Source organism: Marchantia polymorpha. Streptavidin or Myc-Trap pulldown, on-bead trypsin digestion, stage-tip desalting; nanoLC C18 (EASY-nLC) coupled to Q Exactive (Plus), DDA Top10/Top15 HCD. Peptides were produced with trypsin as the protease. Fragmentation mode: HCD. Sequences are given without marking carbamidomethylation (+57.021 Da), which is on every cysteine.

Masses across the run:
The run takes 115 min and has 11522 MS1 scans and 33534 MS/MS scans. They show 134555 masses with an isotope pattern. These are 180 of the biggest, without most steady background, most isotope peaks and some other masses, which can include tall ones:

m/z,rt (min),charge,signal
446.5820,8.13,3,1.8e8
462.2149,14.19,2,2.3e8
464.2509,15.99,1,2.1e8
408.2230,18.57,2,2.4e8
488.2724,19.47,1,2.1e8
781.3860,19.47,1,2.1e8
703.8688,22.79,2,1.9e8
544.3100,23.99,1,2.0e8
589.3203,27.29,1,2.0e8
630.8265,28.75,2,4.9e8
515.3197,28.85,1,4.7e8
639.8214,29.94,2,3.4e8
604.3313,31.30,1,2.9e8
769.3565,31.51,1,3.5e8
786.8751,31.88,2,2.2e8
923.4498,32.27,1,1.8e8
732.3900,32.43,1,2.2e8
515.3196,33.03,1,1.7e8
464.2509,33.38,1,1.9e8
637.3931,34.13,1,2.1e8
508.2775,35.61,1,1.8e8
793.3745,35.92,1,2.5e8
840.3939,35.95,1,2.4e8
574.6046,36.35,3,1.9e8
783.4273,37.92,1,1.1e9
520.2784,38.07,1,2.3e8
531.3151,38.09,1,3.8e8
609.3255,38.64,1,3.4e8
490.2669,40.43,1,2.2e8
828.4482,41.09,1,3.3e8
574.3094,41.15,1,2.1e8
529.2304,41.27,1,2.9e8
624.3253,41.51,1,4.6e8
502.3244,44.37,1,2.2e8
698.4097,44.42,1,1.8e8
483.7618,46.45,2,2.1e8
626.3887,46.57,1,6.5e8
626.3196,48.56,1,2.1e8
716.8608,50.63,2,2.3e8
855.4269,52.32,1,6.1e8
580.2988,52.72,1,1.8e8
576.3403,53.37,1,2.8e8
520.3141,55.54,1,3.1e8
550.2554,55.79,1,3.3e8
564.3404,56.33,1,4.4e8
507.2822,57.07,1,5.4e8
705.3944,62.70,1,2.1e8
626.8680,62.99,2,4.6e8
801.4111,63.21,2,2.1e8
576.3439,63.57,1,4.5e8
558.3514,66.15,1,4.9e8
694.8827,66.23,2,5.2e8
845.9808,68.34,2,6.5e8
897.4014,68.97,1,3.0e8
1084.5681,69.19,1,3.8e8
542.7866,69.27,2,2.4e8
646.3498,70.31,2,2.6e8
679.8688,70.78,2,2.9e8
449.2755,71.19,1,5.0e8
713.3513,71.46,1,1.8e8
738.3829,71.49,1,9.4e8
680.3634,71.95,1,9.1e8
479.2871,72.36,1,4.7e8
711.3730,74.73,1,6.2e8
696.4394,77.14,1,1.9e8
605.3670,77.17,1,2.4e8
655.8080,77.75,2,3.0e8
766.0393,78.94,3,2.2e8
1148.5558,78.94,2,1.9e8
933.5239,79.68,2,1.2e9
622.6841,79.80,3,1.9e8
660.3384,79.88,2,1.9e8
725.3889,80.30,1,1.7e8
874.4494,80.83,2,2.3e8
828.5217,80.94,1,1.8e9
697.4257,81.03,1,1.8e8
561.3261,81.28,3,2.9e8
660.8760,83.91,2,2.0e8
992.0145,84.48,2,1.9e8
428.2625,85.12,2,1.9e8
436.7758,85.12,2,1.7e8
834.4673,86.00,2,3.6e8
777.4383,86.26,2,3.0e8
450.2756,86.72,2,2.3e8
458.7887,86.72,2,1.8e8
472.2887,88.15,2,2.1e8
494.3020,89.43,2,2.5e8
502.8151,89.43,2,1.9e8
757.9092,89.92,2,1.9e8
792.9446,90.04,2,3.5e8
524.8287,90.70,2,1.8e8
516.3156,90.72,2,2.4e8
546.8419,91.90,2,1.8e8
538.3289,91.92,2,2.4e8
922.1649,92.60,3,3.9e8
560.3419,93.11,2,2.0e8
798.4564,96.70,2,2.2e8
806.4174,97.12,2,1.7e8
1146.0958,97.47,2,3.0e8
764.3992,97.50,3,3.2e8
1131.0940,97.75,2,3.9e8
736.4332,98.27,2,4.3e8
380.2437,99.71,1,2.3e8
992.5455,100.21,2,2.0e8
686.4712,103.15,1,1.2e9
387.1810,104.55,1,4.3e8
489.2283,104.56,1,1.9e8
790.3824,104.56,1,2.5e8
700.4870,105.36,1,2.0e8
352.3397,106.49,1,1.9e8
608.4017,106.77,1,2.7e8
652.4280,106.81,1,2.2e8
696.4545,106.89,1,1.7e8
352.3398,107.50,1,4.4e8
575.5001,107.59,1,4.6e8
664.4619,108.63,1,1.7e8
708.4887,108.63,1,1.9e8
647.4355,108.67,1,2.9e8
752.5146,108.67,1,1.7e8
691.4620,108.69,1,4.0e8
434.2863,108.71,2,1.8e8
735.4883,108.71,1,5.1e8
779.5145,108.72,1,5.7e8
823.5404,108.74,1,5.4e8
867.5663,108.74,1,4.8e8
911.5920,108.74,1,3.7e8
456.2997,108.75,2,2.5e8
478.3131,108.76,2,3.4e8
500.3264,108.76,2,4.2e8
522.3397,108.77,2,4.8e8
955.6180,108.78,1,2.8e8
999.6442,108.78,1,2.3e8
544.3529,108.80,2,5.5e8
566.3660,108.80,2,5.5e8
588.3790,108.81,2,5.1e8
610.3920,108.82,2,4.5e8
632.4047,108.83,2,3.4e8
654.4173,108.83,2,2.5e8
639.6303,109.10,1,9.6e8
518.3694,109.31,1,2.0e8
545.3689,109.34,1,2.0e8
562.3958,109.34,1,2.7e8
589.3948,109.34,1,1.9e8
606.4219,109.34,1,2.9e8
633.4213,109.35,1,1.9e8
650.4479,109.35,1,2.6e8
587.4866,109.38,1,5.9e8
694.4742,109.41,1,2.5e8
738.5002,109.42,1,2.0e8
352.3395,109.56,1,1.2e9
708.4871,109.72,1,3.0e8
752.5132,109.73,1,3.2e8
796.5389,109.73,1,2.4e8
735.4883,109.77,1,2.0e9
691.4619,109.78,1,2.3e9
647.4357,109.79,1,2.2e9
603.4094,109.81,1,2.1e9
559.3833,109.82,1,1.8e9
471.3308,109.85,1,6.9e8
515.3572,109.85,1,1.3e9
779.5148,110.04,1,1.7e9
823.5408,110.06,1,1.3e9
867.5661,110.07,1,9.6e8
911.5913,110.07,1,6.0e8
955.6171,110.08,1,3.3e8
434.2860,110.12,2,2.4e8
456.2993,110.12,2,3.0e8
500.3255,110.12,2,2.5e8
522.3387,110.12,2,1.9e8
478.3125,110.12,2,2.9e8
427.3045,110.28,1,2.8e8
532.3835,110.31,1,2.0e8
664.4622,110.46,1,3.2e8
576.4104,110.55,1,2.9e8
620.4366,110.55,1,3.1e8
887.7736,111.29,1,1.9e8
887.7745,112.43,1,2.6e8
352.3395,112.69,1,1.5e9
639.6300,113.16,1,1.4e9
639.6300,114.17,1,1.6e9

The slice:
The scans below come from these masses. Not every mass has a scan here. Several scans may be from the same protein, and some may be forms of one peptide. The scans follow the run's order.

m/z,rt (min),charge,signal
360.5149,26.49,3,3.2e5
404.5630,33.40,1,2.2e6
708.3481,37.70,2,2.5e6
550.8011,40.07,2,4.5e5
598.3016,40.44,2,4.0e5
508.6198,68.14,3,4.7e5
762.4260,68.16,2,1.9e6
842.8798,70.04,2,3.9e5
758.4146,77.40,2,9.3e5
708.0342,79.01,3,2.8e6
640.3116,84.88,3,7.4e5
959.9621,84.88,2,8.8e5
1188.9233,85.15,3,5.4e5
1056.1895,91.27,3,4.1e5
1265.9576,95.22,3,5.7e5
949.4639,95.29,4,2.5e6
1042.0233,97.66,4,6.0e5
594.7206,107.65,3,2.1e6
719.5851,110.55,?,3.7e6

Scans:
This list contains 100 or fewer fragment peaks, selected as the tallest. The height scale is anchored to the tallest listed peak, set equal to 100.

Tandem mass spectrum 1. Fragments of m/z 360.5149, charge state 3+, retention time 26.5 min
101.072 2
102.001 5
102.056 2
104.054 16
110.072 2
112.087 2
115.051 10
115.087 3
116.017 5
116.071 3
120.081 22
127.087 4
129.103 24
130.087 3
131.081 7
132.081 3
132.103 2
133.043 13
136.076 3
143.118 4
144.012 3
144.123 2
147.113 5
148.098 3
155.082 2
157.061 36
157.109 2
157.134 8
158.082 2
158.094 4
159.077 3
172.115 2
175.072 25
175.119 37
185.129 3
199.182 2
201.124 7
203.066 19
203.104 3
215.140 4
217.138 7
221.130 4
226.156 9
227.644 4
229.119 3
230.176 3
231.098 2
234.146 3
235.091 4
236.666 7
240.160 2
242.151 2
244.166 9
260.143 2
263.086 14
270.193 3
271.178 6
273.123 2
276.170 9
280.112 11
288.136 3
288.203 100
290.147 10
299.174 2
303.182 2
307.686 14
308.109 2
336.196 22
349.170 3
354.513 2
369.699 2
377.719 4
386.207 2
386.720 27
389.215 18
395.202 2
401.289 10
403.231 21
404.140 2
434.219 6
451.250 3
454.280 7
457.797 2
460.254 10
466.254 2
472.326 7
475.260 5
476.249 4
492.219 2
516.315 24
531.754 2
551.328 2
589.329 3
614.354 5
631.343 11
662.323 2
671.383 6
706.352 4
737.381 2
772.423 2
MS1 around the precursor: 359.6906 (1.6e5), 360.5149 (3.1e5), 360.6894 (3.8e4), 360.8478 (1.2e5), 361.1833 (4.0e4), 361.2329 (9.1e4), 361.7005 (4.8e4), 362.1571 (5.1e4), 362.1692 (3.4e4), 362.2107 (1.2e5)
Sequence: CFTGPKVDR 0.99
Protein: DIS3-like exonuclease 2 (Mp_5g20950, A0AAF6BKK2)
Assigned peaks: 175.119 [y1], 386.720 [y7(2+)], 336.196 [y6(2+)], 120.081 [Imm-F], 389.215 [y3], 307.686 [y5(2+)], 133.043 [a1], 280.112 [a2], 460.254 [y8(2+)], 290.147 [y2], 671.383 [y6], 158.094 [y1-17], 377.719 [y7-18(2+)], 451.250 [y8-18(2+)], 354.513 [precursor-18(3+)], 112.087 [Imm-R-17], 308.109 [b2], 273.123 [y2-17], 157.109 [y1-18], 299.174 [y5-17(2+)]

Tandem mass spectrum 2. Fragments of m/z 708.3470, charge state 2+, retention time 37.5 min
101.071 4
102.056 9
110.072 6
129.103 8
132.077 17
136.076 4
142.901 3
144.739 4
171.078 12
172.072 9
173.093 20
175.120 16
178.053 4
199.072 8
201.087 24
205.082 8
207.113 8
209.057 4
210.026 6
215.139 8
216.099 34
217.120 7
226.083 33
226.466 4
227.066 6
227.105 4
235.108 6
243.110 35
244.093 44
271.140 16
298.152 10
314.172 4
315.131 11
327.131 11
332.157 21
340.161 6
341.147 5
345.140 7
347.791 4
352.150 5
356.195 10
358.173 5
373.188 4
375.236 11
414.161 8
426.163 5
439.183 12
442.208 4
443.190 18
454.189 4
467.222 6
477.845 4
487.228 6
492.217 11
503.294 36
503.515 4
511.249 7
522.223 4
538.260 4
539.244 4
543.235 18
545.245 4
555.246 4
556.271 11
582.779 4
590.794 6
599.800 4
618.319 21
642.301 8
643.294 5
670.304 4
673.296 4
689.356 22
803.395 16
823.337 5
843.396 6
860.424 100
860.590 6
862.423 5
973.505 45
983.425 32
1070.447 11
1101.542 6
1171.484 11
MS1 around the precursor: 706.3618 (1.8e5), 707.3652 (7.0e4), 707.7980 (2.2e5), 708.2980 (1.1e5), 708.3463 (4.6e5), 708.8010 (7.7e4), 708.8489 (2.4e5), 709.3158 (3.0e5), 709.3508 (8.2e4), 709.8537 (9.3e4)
Sequence: AENQLGNADGASLR 0.99
Protein: DIS3-like exonuclease 2 (Mp_5g20950, A0AAF6BKK2)
Assigned peaks: 860.424 [y9], 973.505 [y10], 244.093 [internal ADG], 503.294 [y5], 243.110 [internal GNA], 216.099 [internal GAS], 201.087 [b2], 689.356 [y7], 618.319 [y6], 173.093 [a2], 443.190 [b4], 175.120 [y1], 803.395 [y8], 375.236 [y3], 315.131 [b3], 556.271 [b5], 356.195 [internal NQL], 102.056 [Imm-E], 843.396 [y9-17], 426.163 [b4-17], 101.071 [Imm-Q], 538.260 [b5-18], 599.800 [y12-17(2+)], 539.244 [b5-17]

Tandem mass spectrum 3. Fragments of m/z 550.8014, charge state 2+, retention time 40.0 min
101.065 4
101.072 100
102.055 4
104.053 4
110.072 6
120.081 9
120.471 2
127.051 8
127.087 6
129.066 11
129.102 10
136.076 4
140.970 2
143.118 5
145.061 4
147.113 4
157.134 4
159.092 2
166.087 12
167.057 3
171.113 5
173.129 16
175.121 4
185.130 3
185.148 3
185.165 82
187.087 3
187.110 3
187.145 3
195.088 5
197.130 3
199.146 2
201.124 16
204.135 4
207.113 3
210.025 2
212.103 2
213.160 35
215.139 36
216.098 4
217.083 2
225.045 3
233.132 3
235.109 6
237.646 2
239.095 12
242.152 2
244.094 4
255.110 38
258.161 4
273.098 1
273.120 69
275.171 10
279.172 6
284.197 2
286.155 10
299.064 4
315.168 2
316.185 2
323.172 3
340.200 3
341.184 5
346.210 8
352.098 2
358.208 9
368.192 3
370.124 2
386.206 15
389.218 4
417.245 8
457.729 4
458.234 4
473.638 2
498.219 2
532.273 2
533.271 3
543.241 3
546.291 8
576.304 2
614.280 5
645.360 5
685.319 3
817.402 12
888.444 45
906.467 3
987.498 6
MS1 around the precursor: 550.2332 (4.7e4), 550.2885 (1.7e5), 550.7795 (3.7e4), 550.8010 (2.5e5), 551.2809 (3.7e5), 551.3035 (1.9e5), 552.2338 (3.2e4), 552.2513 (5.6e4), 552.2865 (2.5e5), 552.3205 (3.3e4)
Sequence: IVAGDVEAAAGK 0.99
Protein: Dihydrolipoamide acetyltransferase component of pyruvate dehydrogenase complex (AXG93_2190s1000, A0A176WGC8)
Assigned peaks: 185.165 [a2], 888.444 [y10], 213.160 [b2], 817.402 [y9], 275.171 [y3], 129.102 [y1-18], 417.245 [y5], 546.291 [y6], 346.210 [y4], 987.498 [y11], 645.360 [y7], 204.135 [y2], 147.113 [y1], 244.094 [internal AGD], 102.055 [Imm-E], 187.110 [y2-17], 284.197 [b3]

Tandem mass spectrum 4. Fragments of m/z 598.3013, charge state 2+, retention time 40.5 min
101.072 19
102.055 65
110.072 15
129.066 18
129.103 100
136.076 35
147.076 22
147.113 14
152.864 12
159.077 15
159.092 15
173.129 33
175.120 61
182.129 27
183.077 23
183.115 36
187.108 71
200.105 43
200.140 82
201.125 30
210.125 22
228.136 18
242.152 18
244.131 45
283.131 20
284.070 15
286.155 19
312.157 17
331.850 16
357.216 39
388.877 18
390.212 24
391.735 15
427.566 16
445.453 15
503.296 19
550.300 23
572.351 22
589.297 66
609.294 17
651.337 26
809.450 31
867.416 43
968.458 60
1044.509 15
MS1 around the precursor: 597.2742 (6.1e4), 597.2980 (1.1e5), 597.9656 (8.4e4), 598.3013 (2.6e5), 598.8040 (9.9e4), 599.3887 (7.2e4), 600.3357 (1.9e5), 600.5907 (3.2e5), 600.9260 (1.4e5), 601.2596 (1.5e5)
Sequence: QVTSETFVER 0.85
Protein: Uncharacterized protein (AXG93_4010s1000, A0A176VIM7)
Assigned peaks: 200.140 [a2], 589.297 [precursor-18(2+)], 102.055 [Imm-E], 175.120 [y1], 968.458 [y8], 867.416 [y7], 651.337 [y5], 550.300 [y4], 210.125 [b2-18], 286.155 [y2-18], 101.072 [a1], 228.136 [b2], 312.157 [b3-17]

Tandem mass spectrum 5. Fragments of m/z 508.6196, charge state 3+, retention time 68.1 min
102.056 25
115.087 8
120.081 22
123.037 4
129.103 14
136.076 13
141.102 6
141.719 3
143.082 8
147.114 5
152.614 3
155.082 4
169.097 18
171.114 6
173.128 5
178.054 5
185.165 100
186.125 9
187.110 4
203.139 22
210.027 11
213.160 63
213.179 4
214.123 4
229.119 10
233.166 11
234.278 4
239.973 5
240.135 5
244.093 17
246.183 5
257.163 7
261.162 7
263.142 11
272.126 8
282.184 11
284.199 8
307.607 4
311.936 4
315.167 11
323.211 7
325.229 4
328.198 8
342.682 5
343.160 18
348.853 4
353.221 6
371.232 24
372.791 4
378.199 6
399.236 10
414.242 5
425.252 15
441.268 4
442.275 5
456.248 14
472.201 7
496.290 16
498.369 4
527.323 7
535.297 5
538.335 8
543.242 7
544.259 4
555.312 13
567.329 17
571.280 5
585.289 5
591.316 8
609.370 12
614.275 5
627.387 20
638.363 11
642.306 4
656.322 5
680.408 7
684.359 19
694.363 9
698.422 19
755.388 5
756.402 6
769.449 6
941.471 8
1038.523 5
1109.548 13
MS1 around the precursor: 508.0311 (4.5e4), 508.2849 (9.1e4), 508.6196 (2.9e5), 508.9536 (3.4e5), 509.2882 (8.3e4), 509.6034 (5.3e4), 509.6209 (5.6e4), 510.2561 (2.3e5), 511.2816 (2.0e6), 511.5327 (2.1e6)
Relative to scan 3, this peptide measures about 423.25 Da heavier. Recurring here: scan 3's b2 and b3. Shifted by that mass: that scan's y2 to 627.387 (y7 here), y3 to 698.422 (y8 here), y4 to 769.449 (y9 here).
Sequence: IVAGDVEAAAGKAPAIA 0.99
Protein: Dihydrolipoamide acetyltransferase component of pyruvate dehydrogenase complex (AXG93_2190s1000, A0A176WGC8)
Assigned peaks: 185.165 [a2], 213.160 [b2], 102.056 [Imm-E], 371.232 [y4], 203.139 [y2], 627.387 [y7], 698.422 [y8], 684.359 [b7], 343.160 [internal VAGD], 244.093 [internal AGD], 456.248 [b5], 555.312 [b6], 282.184 [internal PAI], 328.198 [internal AAGK], 284.199 [b3], 272.126 [internal GDV], 257.163 [internal AGK], 323.211 [b4-18], 527.323 [a6], 769.449 [y9], 353.221 [y4-18], 755.388 [b8], 442.275 [y5], 240.135 [internal APA]

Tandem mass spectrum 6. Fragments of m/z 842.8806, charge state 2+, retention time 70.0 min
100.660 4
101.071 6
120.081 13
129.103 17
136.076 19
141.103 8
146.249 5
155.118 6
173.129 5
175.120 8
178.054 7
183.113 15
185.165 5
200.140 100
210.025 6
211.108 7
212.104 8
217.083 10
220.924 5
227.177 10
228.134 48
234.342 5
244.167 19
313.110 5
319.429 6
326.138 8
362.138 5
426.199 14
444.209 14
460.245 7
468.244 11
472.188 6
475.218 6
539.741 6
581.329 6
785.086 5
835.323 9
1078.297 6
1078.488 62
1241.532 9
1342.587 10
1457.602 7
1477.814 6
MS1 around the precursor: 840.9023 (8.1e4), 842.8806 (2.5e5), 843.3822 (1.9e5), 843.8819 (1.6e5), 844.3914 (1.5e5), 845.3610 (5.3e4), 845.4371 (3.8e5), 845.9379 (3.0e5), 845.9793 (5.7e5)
Sequence: NIDTYPNMEFSEPK 0.90
Protein: AAA+ ATPase domain-containing protein (AXG93_1783s1130, A0A176VC03)
Assigned peaks: 200.140 [a2], 1078.488 [y9], 228.134 [b2], 136.076 [Imm-Y], 244.167 [y2], 129.103 [y1-18], 444.209 [b4], 426.199 [b4-18], 120.081 [Imm-F], 217.083 [internal DT], 1342.587 [y11], 1241.532 [y10], 326.138 [b3-17], 212.104 [internal PN], 460.245 [y4], 1457.602 [y12], 211.108 [b2-17], 472.188 [internal PNME], 539.741 [y9(2+)]

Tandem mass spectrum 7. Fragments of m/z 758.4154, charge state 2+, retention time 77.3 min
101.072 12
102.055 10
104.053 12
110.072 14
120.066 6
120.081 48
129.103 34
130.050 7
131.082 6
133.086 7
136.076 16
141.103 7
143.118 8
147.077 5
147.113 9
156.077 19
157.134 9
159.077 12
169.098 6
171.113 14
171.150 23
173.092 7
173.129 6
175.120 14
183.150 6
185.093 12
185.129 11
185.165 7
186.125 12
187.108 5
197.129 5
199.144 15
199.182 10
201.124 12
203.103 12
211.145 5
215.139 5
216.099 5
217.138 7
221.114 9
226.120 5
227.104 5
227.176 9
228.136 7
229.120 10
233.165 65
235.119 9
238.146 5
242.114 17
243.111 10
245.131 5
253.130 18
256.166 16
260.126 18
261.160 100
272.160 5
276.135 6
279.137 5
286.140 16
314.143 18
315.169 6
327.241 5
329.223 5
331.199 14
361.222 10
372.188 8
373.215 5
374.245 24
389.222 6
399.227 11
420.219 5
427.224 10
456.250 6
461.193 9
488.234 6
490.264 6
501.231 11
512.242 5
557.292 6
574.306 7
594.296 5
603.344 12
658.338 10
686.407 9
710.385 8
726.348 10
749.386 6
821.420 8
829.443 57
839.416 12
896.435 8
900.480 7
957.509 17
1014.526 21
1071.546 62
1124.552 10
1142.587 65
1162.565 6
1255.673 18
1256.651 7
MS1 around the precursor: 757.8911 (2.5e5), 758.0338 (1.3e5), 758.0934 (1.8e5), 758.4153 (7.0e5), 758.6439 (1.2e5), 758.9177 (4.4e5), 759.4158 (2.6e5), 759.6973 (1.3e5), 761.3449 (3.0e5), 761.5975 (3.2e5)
Sequence: FLIAGGGAPEIEVSR 0.99
Protein: T-complex protein 1 subunit delta (AXG93_2891s1650, A0A176WLU2)
Assigned peaks: 261.160 [b2], 233.165 [a2], 1142.587 [y12], 1071.546 [y11], 829.443 [y7], 120.081 [Imm-F], 374.245 [b3], 1014.526 [y10], 1255.673 [y13], 957.509 [y9], 175.120 [y1], 201.124 [internal EV-28], 603.344 [y5], 185.129 [internal IA], 199.182 [internal LI-28], 102.055 [Imm-E], 229.120 [internal EV], 243.111 [internal AGGG], 361.222 [y3], 227.176 [internal LI], 157.134 [internal IA-28], 900.480 [y8], 141.103 [internal AP-28], 490.264 [y4], 169.098 [internal AP], 187.108 [internal VS], 227.104 [internal PE], 226.120 [internal GAP]

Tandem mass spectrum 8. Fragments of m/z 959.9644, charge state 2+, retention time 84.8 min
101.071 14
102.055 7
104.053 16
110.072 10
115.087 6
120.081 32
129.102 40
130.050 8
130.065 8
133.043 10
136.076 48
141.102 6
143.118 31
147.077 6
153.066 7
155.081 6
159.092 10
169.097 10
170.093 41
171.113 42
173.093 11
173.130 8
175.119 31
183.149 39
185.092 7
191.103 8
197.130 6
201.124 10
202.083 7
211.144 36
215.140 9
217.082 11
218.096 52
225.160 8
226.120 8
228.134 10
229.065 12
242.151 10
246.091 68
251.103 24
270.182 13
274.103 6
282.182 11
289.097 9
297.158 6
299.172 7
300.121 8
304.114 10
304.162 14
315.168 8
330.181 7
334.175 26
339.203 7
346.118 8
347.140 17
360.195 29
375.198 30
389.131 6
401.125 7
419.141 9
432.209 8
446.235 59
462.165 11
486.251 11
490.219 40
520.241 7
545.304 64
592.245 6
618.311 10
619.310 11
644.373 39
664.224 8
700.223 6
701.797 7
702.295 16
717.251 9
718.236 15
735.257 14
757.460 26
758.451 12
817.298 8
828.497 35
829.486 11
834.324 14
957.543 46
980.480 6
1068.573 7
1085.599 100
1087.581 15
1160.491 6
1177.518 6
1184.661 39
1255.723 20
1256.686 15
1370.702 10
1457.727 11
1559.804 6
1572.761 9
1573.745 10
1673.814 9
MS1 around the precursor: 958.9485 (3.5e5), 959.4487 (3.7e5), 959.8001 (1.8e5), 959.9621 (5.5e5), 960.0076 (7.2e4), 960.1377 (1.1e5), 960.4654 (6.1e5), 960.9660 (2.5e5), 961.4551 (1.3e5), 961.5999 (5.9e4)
Sequence: NMTDSDAVQEALVVAAER 0.99
Protein: DIS3-like exonuclease 2 (Mp_5g20950, A0AAF6BKK2)
Assigned peaks: 1085.599 [y10], 246.091 [b2], 545.304 [y5], 446.235 [y4], 218.096 [a2], 957.543 [y9], 171.113 [internal AV], 1184.661 [y11], 644.373 [y6], 828.497 [y8], 143.118 [internal AV-28], 175.119 [y1], 375.198 [y3], 757.460 [y7], 1255.723 [y12], 347.140 [b3], 104.053 [Imm-M], 718.236 [b7-17], 101.071 [Imm-Q], 834.324 [b8], 304.162 [y2], 735.257 [b7], 270.182 [internal VVA], 229.065 [b2-17], 217.082 [internal TD], 462.165 [b4], 1370.702 [y13], 228.134 [internal VQ], 242.151 [internal VAA], 304.114 [internal TDS], 717.251 [b7-18], 1572.761 [y15], 1673.814 [y16], 419.141 [internal TDSD], 664.224 [b6], 817.298 [b8-17], 102.055 [Imm-E], 299.172 [internal AVQ], 1068.573 [y10-17], 274.103 [internal SDA], 389.131 [internal DSDA]

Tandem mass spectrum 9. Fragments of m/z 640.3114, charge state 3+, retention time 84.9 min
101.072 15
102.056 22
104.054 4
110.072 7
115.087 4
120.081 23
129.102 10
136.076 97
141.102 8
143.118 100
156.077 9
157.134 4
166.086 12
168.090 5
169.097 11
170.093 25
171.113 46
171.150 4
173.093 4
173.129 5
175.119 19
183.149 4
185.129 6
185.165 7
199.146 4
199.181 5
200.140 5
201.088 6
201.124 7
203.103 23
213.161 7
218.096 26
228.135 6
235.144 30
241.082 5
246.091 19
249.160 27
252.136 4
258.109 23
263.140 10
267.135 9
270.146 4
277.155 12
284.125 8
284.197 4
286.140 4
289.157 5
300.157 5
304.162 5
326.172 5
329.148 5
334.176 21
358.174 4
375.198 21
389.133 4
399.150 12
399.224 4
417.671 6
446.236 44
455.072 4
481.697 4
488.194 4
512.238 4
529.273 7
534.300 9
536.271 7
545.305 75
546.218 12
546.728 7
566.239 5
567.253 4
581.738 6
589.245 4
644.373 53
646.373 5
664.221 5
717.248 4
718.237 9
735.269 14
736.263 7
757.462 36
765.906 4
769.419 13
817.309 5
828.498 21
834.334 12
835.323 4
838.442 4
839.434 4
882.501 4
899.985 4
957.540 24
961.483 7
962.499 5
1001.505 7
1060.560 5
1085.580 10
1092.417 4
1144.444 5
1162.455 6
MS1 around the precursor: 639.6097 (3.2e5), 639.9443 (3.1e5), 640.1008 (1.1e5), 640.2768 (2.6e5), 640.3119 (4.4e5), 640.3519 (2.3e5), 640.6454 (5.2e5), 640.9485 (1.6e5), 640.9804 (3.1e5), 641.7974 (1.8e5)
Same neutral mass as scan 8, at another charge and at about the same time. Recurring here: scan 8's y3, y4, y5, y6, y7, y8, y9 and y10.
Sequence: NMTDSDAVQEALVVAAER 0.99
Protein: DIS3-like exonuclease 2 (Mp_5g20950, A0AAF6BKK2)
Assigned peaks: 545.305 [y5], 644.373 [y6], 446.236 [y4], 757.462 [y7], 218.096 [a2], 957.540 [y9], 102.056 [Imm-E], 375.198 [y3], 828.498 [y8], 246.091 [b2], 175.119 [y1], 101.072 [Imm-Q], 735.269 [b7], 834.334 [b8], 1085.580 [y10], 718.237 [b7-17], 534.300 [y10-18(2+)], 1162.455 [b11], 664.221 [b6], 304.162 [y2], 1144.444 [b11-18], 329.148 [internal QEA], 817.309 [b8-17], 358.174 [y3-17], 286.140 [internal DAV], 104.054 [Imm-M], 284.197 [internal ALV], 389.133 [internal DSDA], 717.248 [b7-18]

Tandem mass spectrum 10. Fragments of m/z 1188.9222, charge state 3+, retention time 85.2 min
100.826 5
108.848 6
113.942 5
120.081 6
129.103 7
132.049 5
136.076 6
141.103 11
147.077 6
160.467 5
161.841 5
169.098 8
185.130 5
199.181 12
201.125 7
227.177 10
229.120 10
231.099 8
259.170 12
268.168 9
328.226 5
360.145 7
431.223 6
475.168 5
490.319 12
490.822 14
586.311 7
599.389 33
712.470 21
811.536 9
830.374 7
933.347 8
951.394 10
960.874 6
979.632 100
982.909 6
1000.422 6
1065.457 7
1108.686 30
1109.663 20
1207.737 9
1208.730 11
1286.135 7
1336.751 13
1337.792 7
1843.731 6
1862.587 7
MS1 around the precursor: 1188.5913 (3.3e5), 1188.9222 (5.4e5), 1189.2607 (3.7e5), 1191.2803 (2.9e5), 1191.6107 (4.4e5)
Sequence: IITEEDEYATTEKEDSGSEVEVEPAVLPLTLR as its M+2 isotope 0.90
Protein: DIS3-like exonuclease 2 (Mp_5g20950, A0AAF6BKK2)
Assigned peaks: 979.632 [y9], 599.389 [y5], 1108.686 [y10], 712.470 [y6], 490.822 [y9(2+) 13C], 199.181 [a2], 490.319 [y9(2+)], 141.103 [internal PA-28], 1208.730 [y11 13C], 227.177 [b2], 229.120 [internal EV], 1207.737 [y11], 811.536 [y7], 268.168 [internal PAV], 231.099 [internal TE], 169.098 [internal PA], 586.311 [b5], 201.125 [internal EV-28], 830.374 [b7], 136.076 [Imm-Y], 328.226 [b3], 475.168 [internal TEED]

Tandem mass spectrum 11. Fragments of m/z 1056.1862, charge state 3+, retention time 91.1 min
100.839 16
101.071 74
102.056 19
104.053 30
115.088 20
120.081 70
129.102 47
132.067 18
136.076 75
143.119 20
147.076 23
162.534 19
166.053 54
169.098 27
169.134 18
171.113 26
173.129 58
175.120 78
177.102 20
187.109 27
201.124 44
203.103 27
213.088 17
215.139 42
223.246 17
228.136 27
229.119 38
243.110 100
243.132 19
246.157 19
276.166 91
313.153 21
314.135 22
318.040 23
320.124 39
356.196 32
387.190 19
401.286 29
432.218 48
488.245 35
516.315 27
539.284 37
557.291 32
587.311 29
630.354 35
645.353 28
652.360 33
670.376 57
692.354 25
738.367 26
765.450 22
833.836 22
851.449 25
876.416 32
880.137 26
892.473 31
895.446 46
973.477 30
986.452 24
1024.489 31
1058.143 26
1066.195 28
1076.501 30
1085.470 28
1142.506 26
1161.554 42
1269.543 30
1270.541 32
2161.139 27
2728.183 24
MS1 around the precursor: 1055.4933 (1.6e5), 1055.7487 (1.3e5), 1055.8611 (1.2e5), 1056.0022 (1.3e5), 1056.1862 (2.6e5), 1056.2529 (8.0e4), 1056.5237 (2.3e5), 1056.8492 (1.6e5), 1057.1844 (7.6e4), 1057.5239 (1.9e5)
Sequence: TVADVALLVNPTDSISSNSEQESYEDLIR as its M+1 isotope 0.90
Protein: DIS3-like exonuclease 2 (Mp_5g20950, A0AAF6BKK2)
Assigned peaks: 175.120 [y1], 136.076 [Imm-Y], 101.071 [Imm-Q], 173.129 [a2], 670.376 [b7], 895.446 [y7], 201.124 [b2], 539.284 [b6-18], 652.360 [b7-18], 557.291 [b6], 876.416 [y15-18(2+)], 1024.489 [y8], 1076.501 [y19-18(2+)], 401.286 [y3], 645.353 [y5], 516.315 [y4], 1142.506 [y20(2+)], 986.452 [y17(2+)], 765.450 [b8-18], 314.135 [internal PTD], 313.153 [internal NPT], 387.190 [b4], 102.056 [Imm-E]

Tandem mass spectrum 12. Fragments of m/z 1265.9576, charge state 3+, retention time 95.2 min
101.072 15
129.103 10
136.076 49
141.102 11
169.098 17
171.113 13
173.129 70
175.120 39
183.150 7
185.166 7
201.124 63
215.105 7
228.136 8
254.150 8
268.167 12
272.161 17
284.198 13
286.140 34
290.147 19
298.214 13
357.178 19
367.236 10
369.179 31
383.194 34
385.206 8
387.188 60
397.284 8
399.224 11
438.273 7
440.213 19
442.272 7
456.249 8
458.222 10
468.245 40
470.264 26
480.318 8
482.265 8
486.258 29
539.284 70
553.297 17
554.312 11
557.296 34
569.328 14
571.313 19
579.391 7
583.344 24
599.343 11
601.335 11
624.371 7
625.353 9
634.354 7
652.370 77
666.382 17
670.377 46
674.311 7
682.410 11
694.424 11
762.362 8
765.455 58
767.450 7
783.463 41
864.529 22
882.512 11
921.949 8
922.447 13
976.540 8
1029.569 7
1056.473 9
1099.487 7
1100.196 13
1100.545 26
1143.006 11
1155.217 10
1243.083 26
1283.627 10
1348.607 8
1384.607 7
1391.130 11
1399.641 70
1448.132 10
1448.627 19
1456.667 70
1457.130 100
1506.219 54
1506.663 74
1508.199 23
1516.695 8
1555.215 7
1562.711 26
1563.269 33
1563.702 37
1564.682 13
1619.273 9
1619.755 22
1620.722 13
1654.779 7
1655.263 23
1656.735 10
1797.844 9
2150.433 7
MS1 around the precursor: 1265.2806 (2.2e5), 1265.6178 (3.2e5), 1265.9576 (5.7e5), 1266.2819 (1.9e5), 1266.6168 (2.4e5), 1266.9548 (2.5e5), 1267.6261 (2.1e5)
Sequence: TVADVALLVNPTDSISSNSEQESYEDLIREVEDR as its M+2 isotope 0.80; alternatively TVADVALLVN[Deamidated]PTDSISSNSEQESYEDLIREVEDR as its M+1 isotope 0.10
Either deamidation, or the instrument picked a heavier isotope.
Protein: DIS3-like exonuclease 2 (Mp_5g20950, A0AAF6BKK2)
Assigned peaks under the best match: 652.370 [b7-18], 1399.641 [y24(2+)], 173.129 [a2], 1456.667 [y25(2+)], 539.284 [b6-18], 201.124 [b2], 387.188 [b4], 765.455 [b8-18], 136.076 [Imm-Y], 670.377 [b7], 783.463 [b8], 468.245 [b5-18], 175.120 [y1], 557.296 [b6], 286.140 [internal VAD], 369.179 [b4-18], 486.258 [b5], 1562.711 [y27(2+)], 1243.083 [y21(2+)], 864.529 [b9-18], 357.178 [internal ADVA], 290.147 [y2], 1448.627 [y25-17(2+) 13C], 272.161 [b3], 101.072 [Imm-Q], 298.214 [internal ALL], 284.198 [internal VAL], 171.113 [internal VA], 1143.006 [y19(2+)], 399.224 [internal DVAL], 1391.130 [y24-17(2+)], 1448.132 [y25-17(2+)], 1619.273 [y28(2+)], 254.150 [b3-18], 385.206 [internal VADV], 762.362 [y12(2+)], 397.284 [internal VALL], 1654.779 [y29(2+)], 1029.569 [y8], 215.105 [internal DV], 1099.487 [y18(2+)]

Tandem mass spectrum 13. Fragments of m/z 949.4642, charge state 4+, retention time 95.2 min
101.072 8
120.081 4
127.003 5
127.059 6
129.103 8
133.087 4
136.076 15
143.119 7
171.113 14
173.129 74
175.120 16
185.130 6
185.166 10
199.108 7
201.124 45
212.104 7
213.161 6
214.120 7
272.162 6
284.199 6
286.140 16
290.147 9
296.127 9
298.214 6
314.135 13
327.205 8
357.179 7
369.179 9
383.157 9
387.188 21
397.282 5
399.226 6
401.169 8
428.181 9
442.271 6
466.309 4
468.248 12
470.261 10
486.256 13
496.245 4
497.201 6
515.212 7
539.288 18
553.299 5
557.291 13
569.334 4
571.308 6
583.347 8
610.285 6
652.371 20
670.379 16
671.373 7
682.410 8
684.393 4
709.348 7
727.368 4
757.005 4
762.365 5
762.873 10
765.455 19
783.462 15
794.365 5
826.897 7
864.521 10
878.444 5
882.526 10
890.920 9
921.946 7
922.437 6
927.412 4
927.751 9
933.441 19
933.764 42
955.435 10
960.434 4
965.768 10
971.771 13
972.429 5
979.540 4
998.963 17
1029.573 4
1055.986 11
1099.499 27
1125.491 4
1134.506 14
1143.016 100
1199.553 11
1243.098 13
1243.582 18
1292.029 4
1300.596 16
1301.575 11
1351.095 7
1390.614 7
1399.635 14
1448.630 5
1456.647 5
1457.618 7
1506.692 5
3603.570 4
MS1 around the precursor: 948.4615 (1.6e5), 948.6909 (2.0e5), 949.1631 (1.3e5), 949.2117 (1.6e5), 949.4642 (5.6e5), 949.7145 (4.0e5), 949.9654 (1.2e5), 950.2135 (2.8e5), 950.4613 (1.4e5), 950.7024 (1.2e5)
Sequence: TVADVALLVNPTDSISSNSEQESYEDLIREVEDR as its M+1 isotope 0.98
Protein: DIS3-like exonuclease 2 (Mp_5g20950, A0AAF6BKK2)
Assigned peaks: 1143.016 [y19(2+)], 173.129 [a2], 201.124 [b2], 1099.499 [y18(2+)], 387.188 [b4], 652.371 [b7-18], 933.441 [y24(3+)], 765.455 [b8-18], 539.288 [b6-18], 998.963 [y16(2+)], 670.379 [b7], 175.120 [y1], 286.140 [internal VAD], 1300.596 [y22(2+)], 783.462 [b8], 136.076 [Imm-Y], 171.113 [internal VA], 1134.506 [y19-17(2+)], 1399.635 [y24(2+)], 486.256 [b5], 314.135 [internal PTD], 557.291 [b6], 468.248 [b5-18], 1199.553 [y20(2+)], 1055.986 [y17(2+)], 185.166 [internal LV-28], 864.521 [b9-18], 882.526 [b9], 955.435 [y15(2+)], 762.873 [y12(2+) 13C], 290.147 [y2], 428.181 [internal NPTD], 369.179 [b4-18], 890.920 [y14(2+)], 296.127 [internal PTD-18], 401.169 [internal PTDS], 101.072 [Imm-Q], 327.205 [internal LVN], 214.120 [internal VN], 1351.095 [y23(2+)], 1390.614 [y24-18(2+)], 199.108 [internal PT], 357.179 [internal ADVA], 212.104 [internal NP], 826.897 [y13(2+)], 143.119 [internal VA-28], 298.214 [internal ALL], 272.162 [b3], 399.226 [internal DVAL], 284.199 [internal VAL], 213.161 [internal LV], 185.130 [internal AL], 762.365 [y12(2+)], 397.282 [internal VALL], 1456.647 [y25(2+)], 1506.692 [y12-17], 1029.573 [y8], 979.540 [b10-17]

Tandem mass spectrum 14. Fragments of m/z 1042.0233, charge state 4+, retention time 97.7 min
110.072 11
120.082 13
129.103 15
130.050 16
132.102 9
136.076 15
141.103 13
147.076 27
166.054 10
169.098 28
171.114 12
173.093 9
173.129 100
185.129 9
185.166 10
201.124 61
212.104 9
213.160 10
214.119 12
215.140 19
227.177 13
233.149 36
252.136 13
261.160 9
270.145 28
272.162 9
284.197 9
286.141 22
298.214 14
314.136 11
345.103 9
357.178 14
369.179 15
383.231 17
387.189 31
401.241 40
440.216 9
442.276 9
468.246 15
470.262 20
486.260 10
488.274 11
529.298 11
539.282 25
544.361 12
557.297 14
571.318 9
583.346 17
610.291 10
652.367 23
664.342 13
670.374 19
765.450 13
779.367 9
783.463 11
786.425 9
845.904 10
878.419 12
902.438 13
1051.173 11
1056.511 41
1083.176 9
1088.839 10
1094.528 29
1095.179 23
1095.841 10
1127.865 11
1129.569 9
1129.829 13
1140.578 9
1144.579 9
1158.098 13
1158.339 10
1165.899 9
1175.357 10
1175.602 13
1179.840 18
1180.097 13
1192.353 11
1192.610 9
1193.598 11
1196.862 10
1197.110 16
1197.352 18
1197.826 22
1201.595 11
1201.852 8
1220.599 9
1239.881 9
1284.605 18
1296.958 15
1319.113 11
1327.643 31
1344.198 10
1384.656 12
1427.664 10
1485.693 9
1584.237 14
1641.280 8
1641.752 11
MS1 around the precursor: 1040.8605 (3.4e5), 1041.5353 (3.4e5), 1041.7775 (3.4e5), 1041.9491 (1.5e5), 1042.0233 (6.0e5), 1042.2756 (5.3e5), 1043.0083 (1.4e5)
Sequence: TVADVALLVNPTDSISSNSEQESYEDLIREVEDRLAGK as its M+2 isotope 0.85
Protein: DIS3-like exonuclease 2 (Mp_5g20950, A0AAF6BKK2)
Assigned peaks: 173.129 [a2], 201.124 [b2], 1056.511 [y28(3+)], 1327.643 [y23(2+)], 387.189 [b4], 1094.528 [y29(3+)], 539.282 [b6-18], 652.367 [b7-18], 286.141 [internal VAD], 670.374 [b7], 129.103 [y1-18], 136.076 [Imm-Y], 1296.958 [b35(3+)], 468.246 [b5-18], 369.179 [b4-18], 298.214 [internal ALL], 1584.237 [y28(2+)], 557.297 [b6], 357.178 [internal ADVA], 765.450 [b8-18], 544.361 [y5], 314.136 [internal PTD], 1319.113 [y23-17(2+)], 529.298 [a6], 783.463 [b8], 486.260 [b5], 1427.664 [y25(2+)], 272.162 [b3], 284.197 [internal VAL], 1641.280 [y29(2+)]

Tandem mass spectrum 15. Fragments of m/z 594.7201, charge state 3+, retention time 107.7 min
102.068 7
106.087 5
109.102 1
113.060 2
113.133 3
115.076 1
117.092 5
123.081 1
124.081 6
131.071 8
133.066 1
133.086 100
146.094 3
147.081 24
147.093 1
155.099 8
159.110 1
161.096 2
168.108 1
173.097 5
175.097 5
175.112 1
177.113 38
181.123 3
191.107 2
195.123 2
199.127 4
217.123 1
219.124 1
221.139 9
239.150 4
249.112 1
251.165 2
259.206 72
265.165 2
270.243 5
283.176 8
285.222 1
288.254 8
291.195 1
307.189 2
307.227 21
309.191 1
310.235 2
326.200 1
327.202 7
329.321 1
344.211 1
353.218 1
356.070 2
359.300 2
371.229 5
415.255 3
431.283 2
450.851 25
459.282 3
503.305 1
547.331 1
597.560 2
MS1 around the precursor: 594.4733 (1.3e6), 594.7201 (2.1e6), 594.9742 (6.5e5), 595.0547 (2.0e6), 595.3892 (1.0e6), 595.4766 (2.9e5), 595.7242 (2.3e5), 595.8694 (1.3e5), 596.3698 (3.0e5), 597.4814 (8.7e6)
Sequence: none found

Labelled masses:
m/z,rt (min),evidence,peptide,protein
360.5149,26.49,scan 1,CFTGPKVDR,DIS3-like exonuclease 2 (A0AAF6BKK2)
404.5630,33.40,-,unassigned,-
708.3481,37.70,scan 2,AENQLGNADGASLR,DIS3-like exonuclease 2 (A0AAF6BKK2)
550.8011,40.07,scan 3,IVAGDVEAAAGK,Dihydrolipoamide acetyltransferase component of pyruvate dehydrogenase complex (A0A176WGC8)
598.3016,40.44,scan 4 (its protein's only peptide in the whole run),QVTSETFVER,Uncharacterized protein (A0A176VIM7) (rests on one peptide)
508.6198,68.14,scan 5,IVAGDVEAAAGKAPAIA,Dihydrolipoamide acetyltransferase component of pyruvate dehydrogenase complex (A0A176WGC8)
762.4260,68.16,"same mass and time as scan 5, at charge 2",IVAGDVEAAAGKAPAIA,Dihydrolipoamide acetyltransferase component of pyruvate dehydrogenase complex (A0A176WGC8)
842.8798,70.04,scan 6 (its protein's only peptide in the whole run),NIDTYPNMEFSEPK,AAA+ ATPase domain-containing protein (A0A176VC03) (rests on one peptide)
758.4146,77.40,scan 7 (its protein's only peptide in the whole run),FLIAGGGAPEIEVSR,T-complex protein 1 subunit delta (A0A176WLU2) (rests on one peptide)
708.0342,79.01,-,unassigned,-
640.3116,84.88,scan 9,NMTDSDAVQEALVVAAER,DIS3-like exonuclease 2 (A0AAF6BKK2)
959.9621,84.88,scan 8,NMTDSDAVQEALVVAAER,DIS3-like exonuclease 2 (A0AAF6BKK2)
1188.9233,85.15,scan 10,IITEEDEYATTEKEDSGSEVEVEPAVLPLTLR as its M+2 isotope,DIS3-like exonuclease 2 (A0AAF6BKK2)
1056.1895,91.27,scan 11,TVADVALLVNPTDSISSNSEQESYEDLIR as its M+1 isotope,DIS3-like exonuclease 2 (A0AAF6BKK2)
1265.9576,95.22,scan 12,TVADVALLVNPTDSISSNSEQESYEDLIREVEDR as its M+2 isotope (uncertain),DIS3-like exonuclease 2 (A0AAF6BKK2)
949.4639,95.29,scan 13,TVADVALLVNPTDSISSNSEQESYEDLIREVEDR as its M+1 isotope,DIS3-like exonuclease 2 (A0AAF6BKK2)
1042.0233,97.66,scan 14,TVADVALLVNPTDSISSNSEQESYEDLIREVEDRLAGK as its M+2 isotope,DIS3-like exonuclease 2 (A0AAF6BKK2)
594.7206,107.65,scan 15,unassigned,-
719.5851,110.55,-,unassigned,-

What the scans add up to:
- Scans 1, 2, 8, 9, 10, 11, 12, 13 and 14: 7 peptides of DIS3-like exonuclease 2 (Mp_5g20950, A0AAF6BKK2). These scans cover residues 1144-1184 and 1299-1368 of its 1400 residues.
- Scans 3 and 5: 2 peptides of Dihydrolipoamide acetyltransferase component of pyruvate dehydrogenase complex (AXG93_2190s1000, A0A176WGC8). These scans cover residues 243-259 of its 514 residues.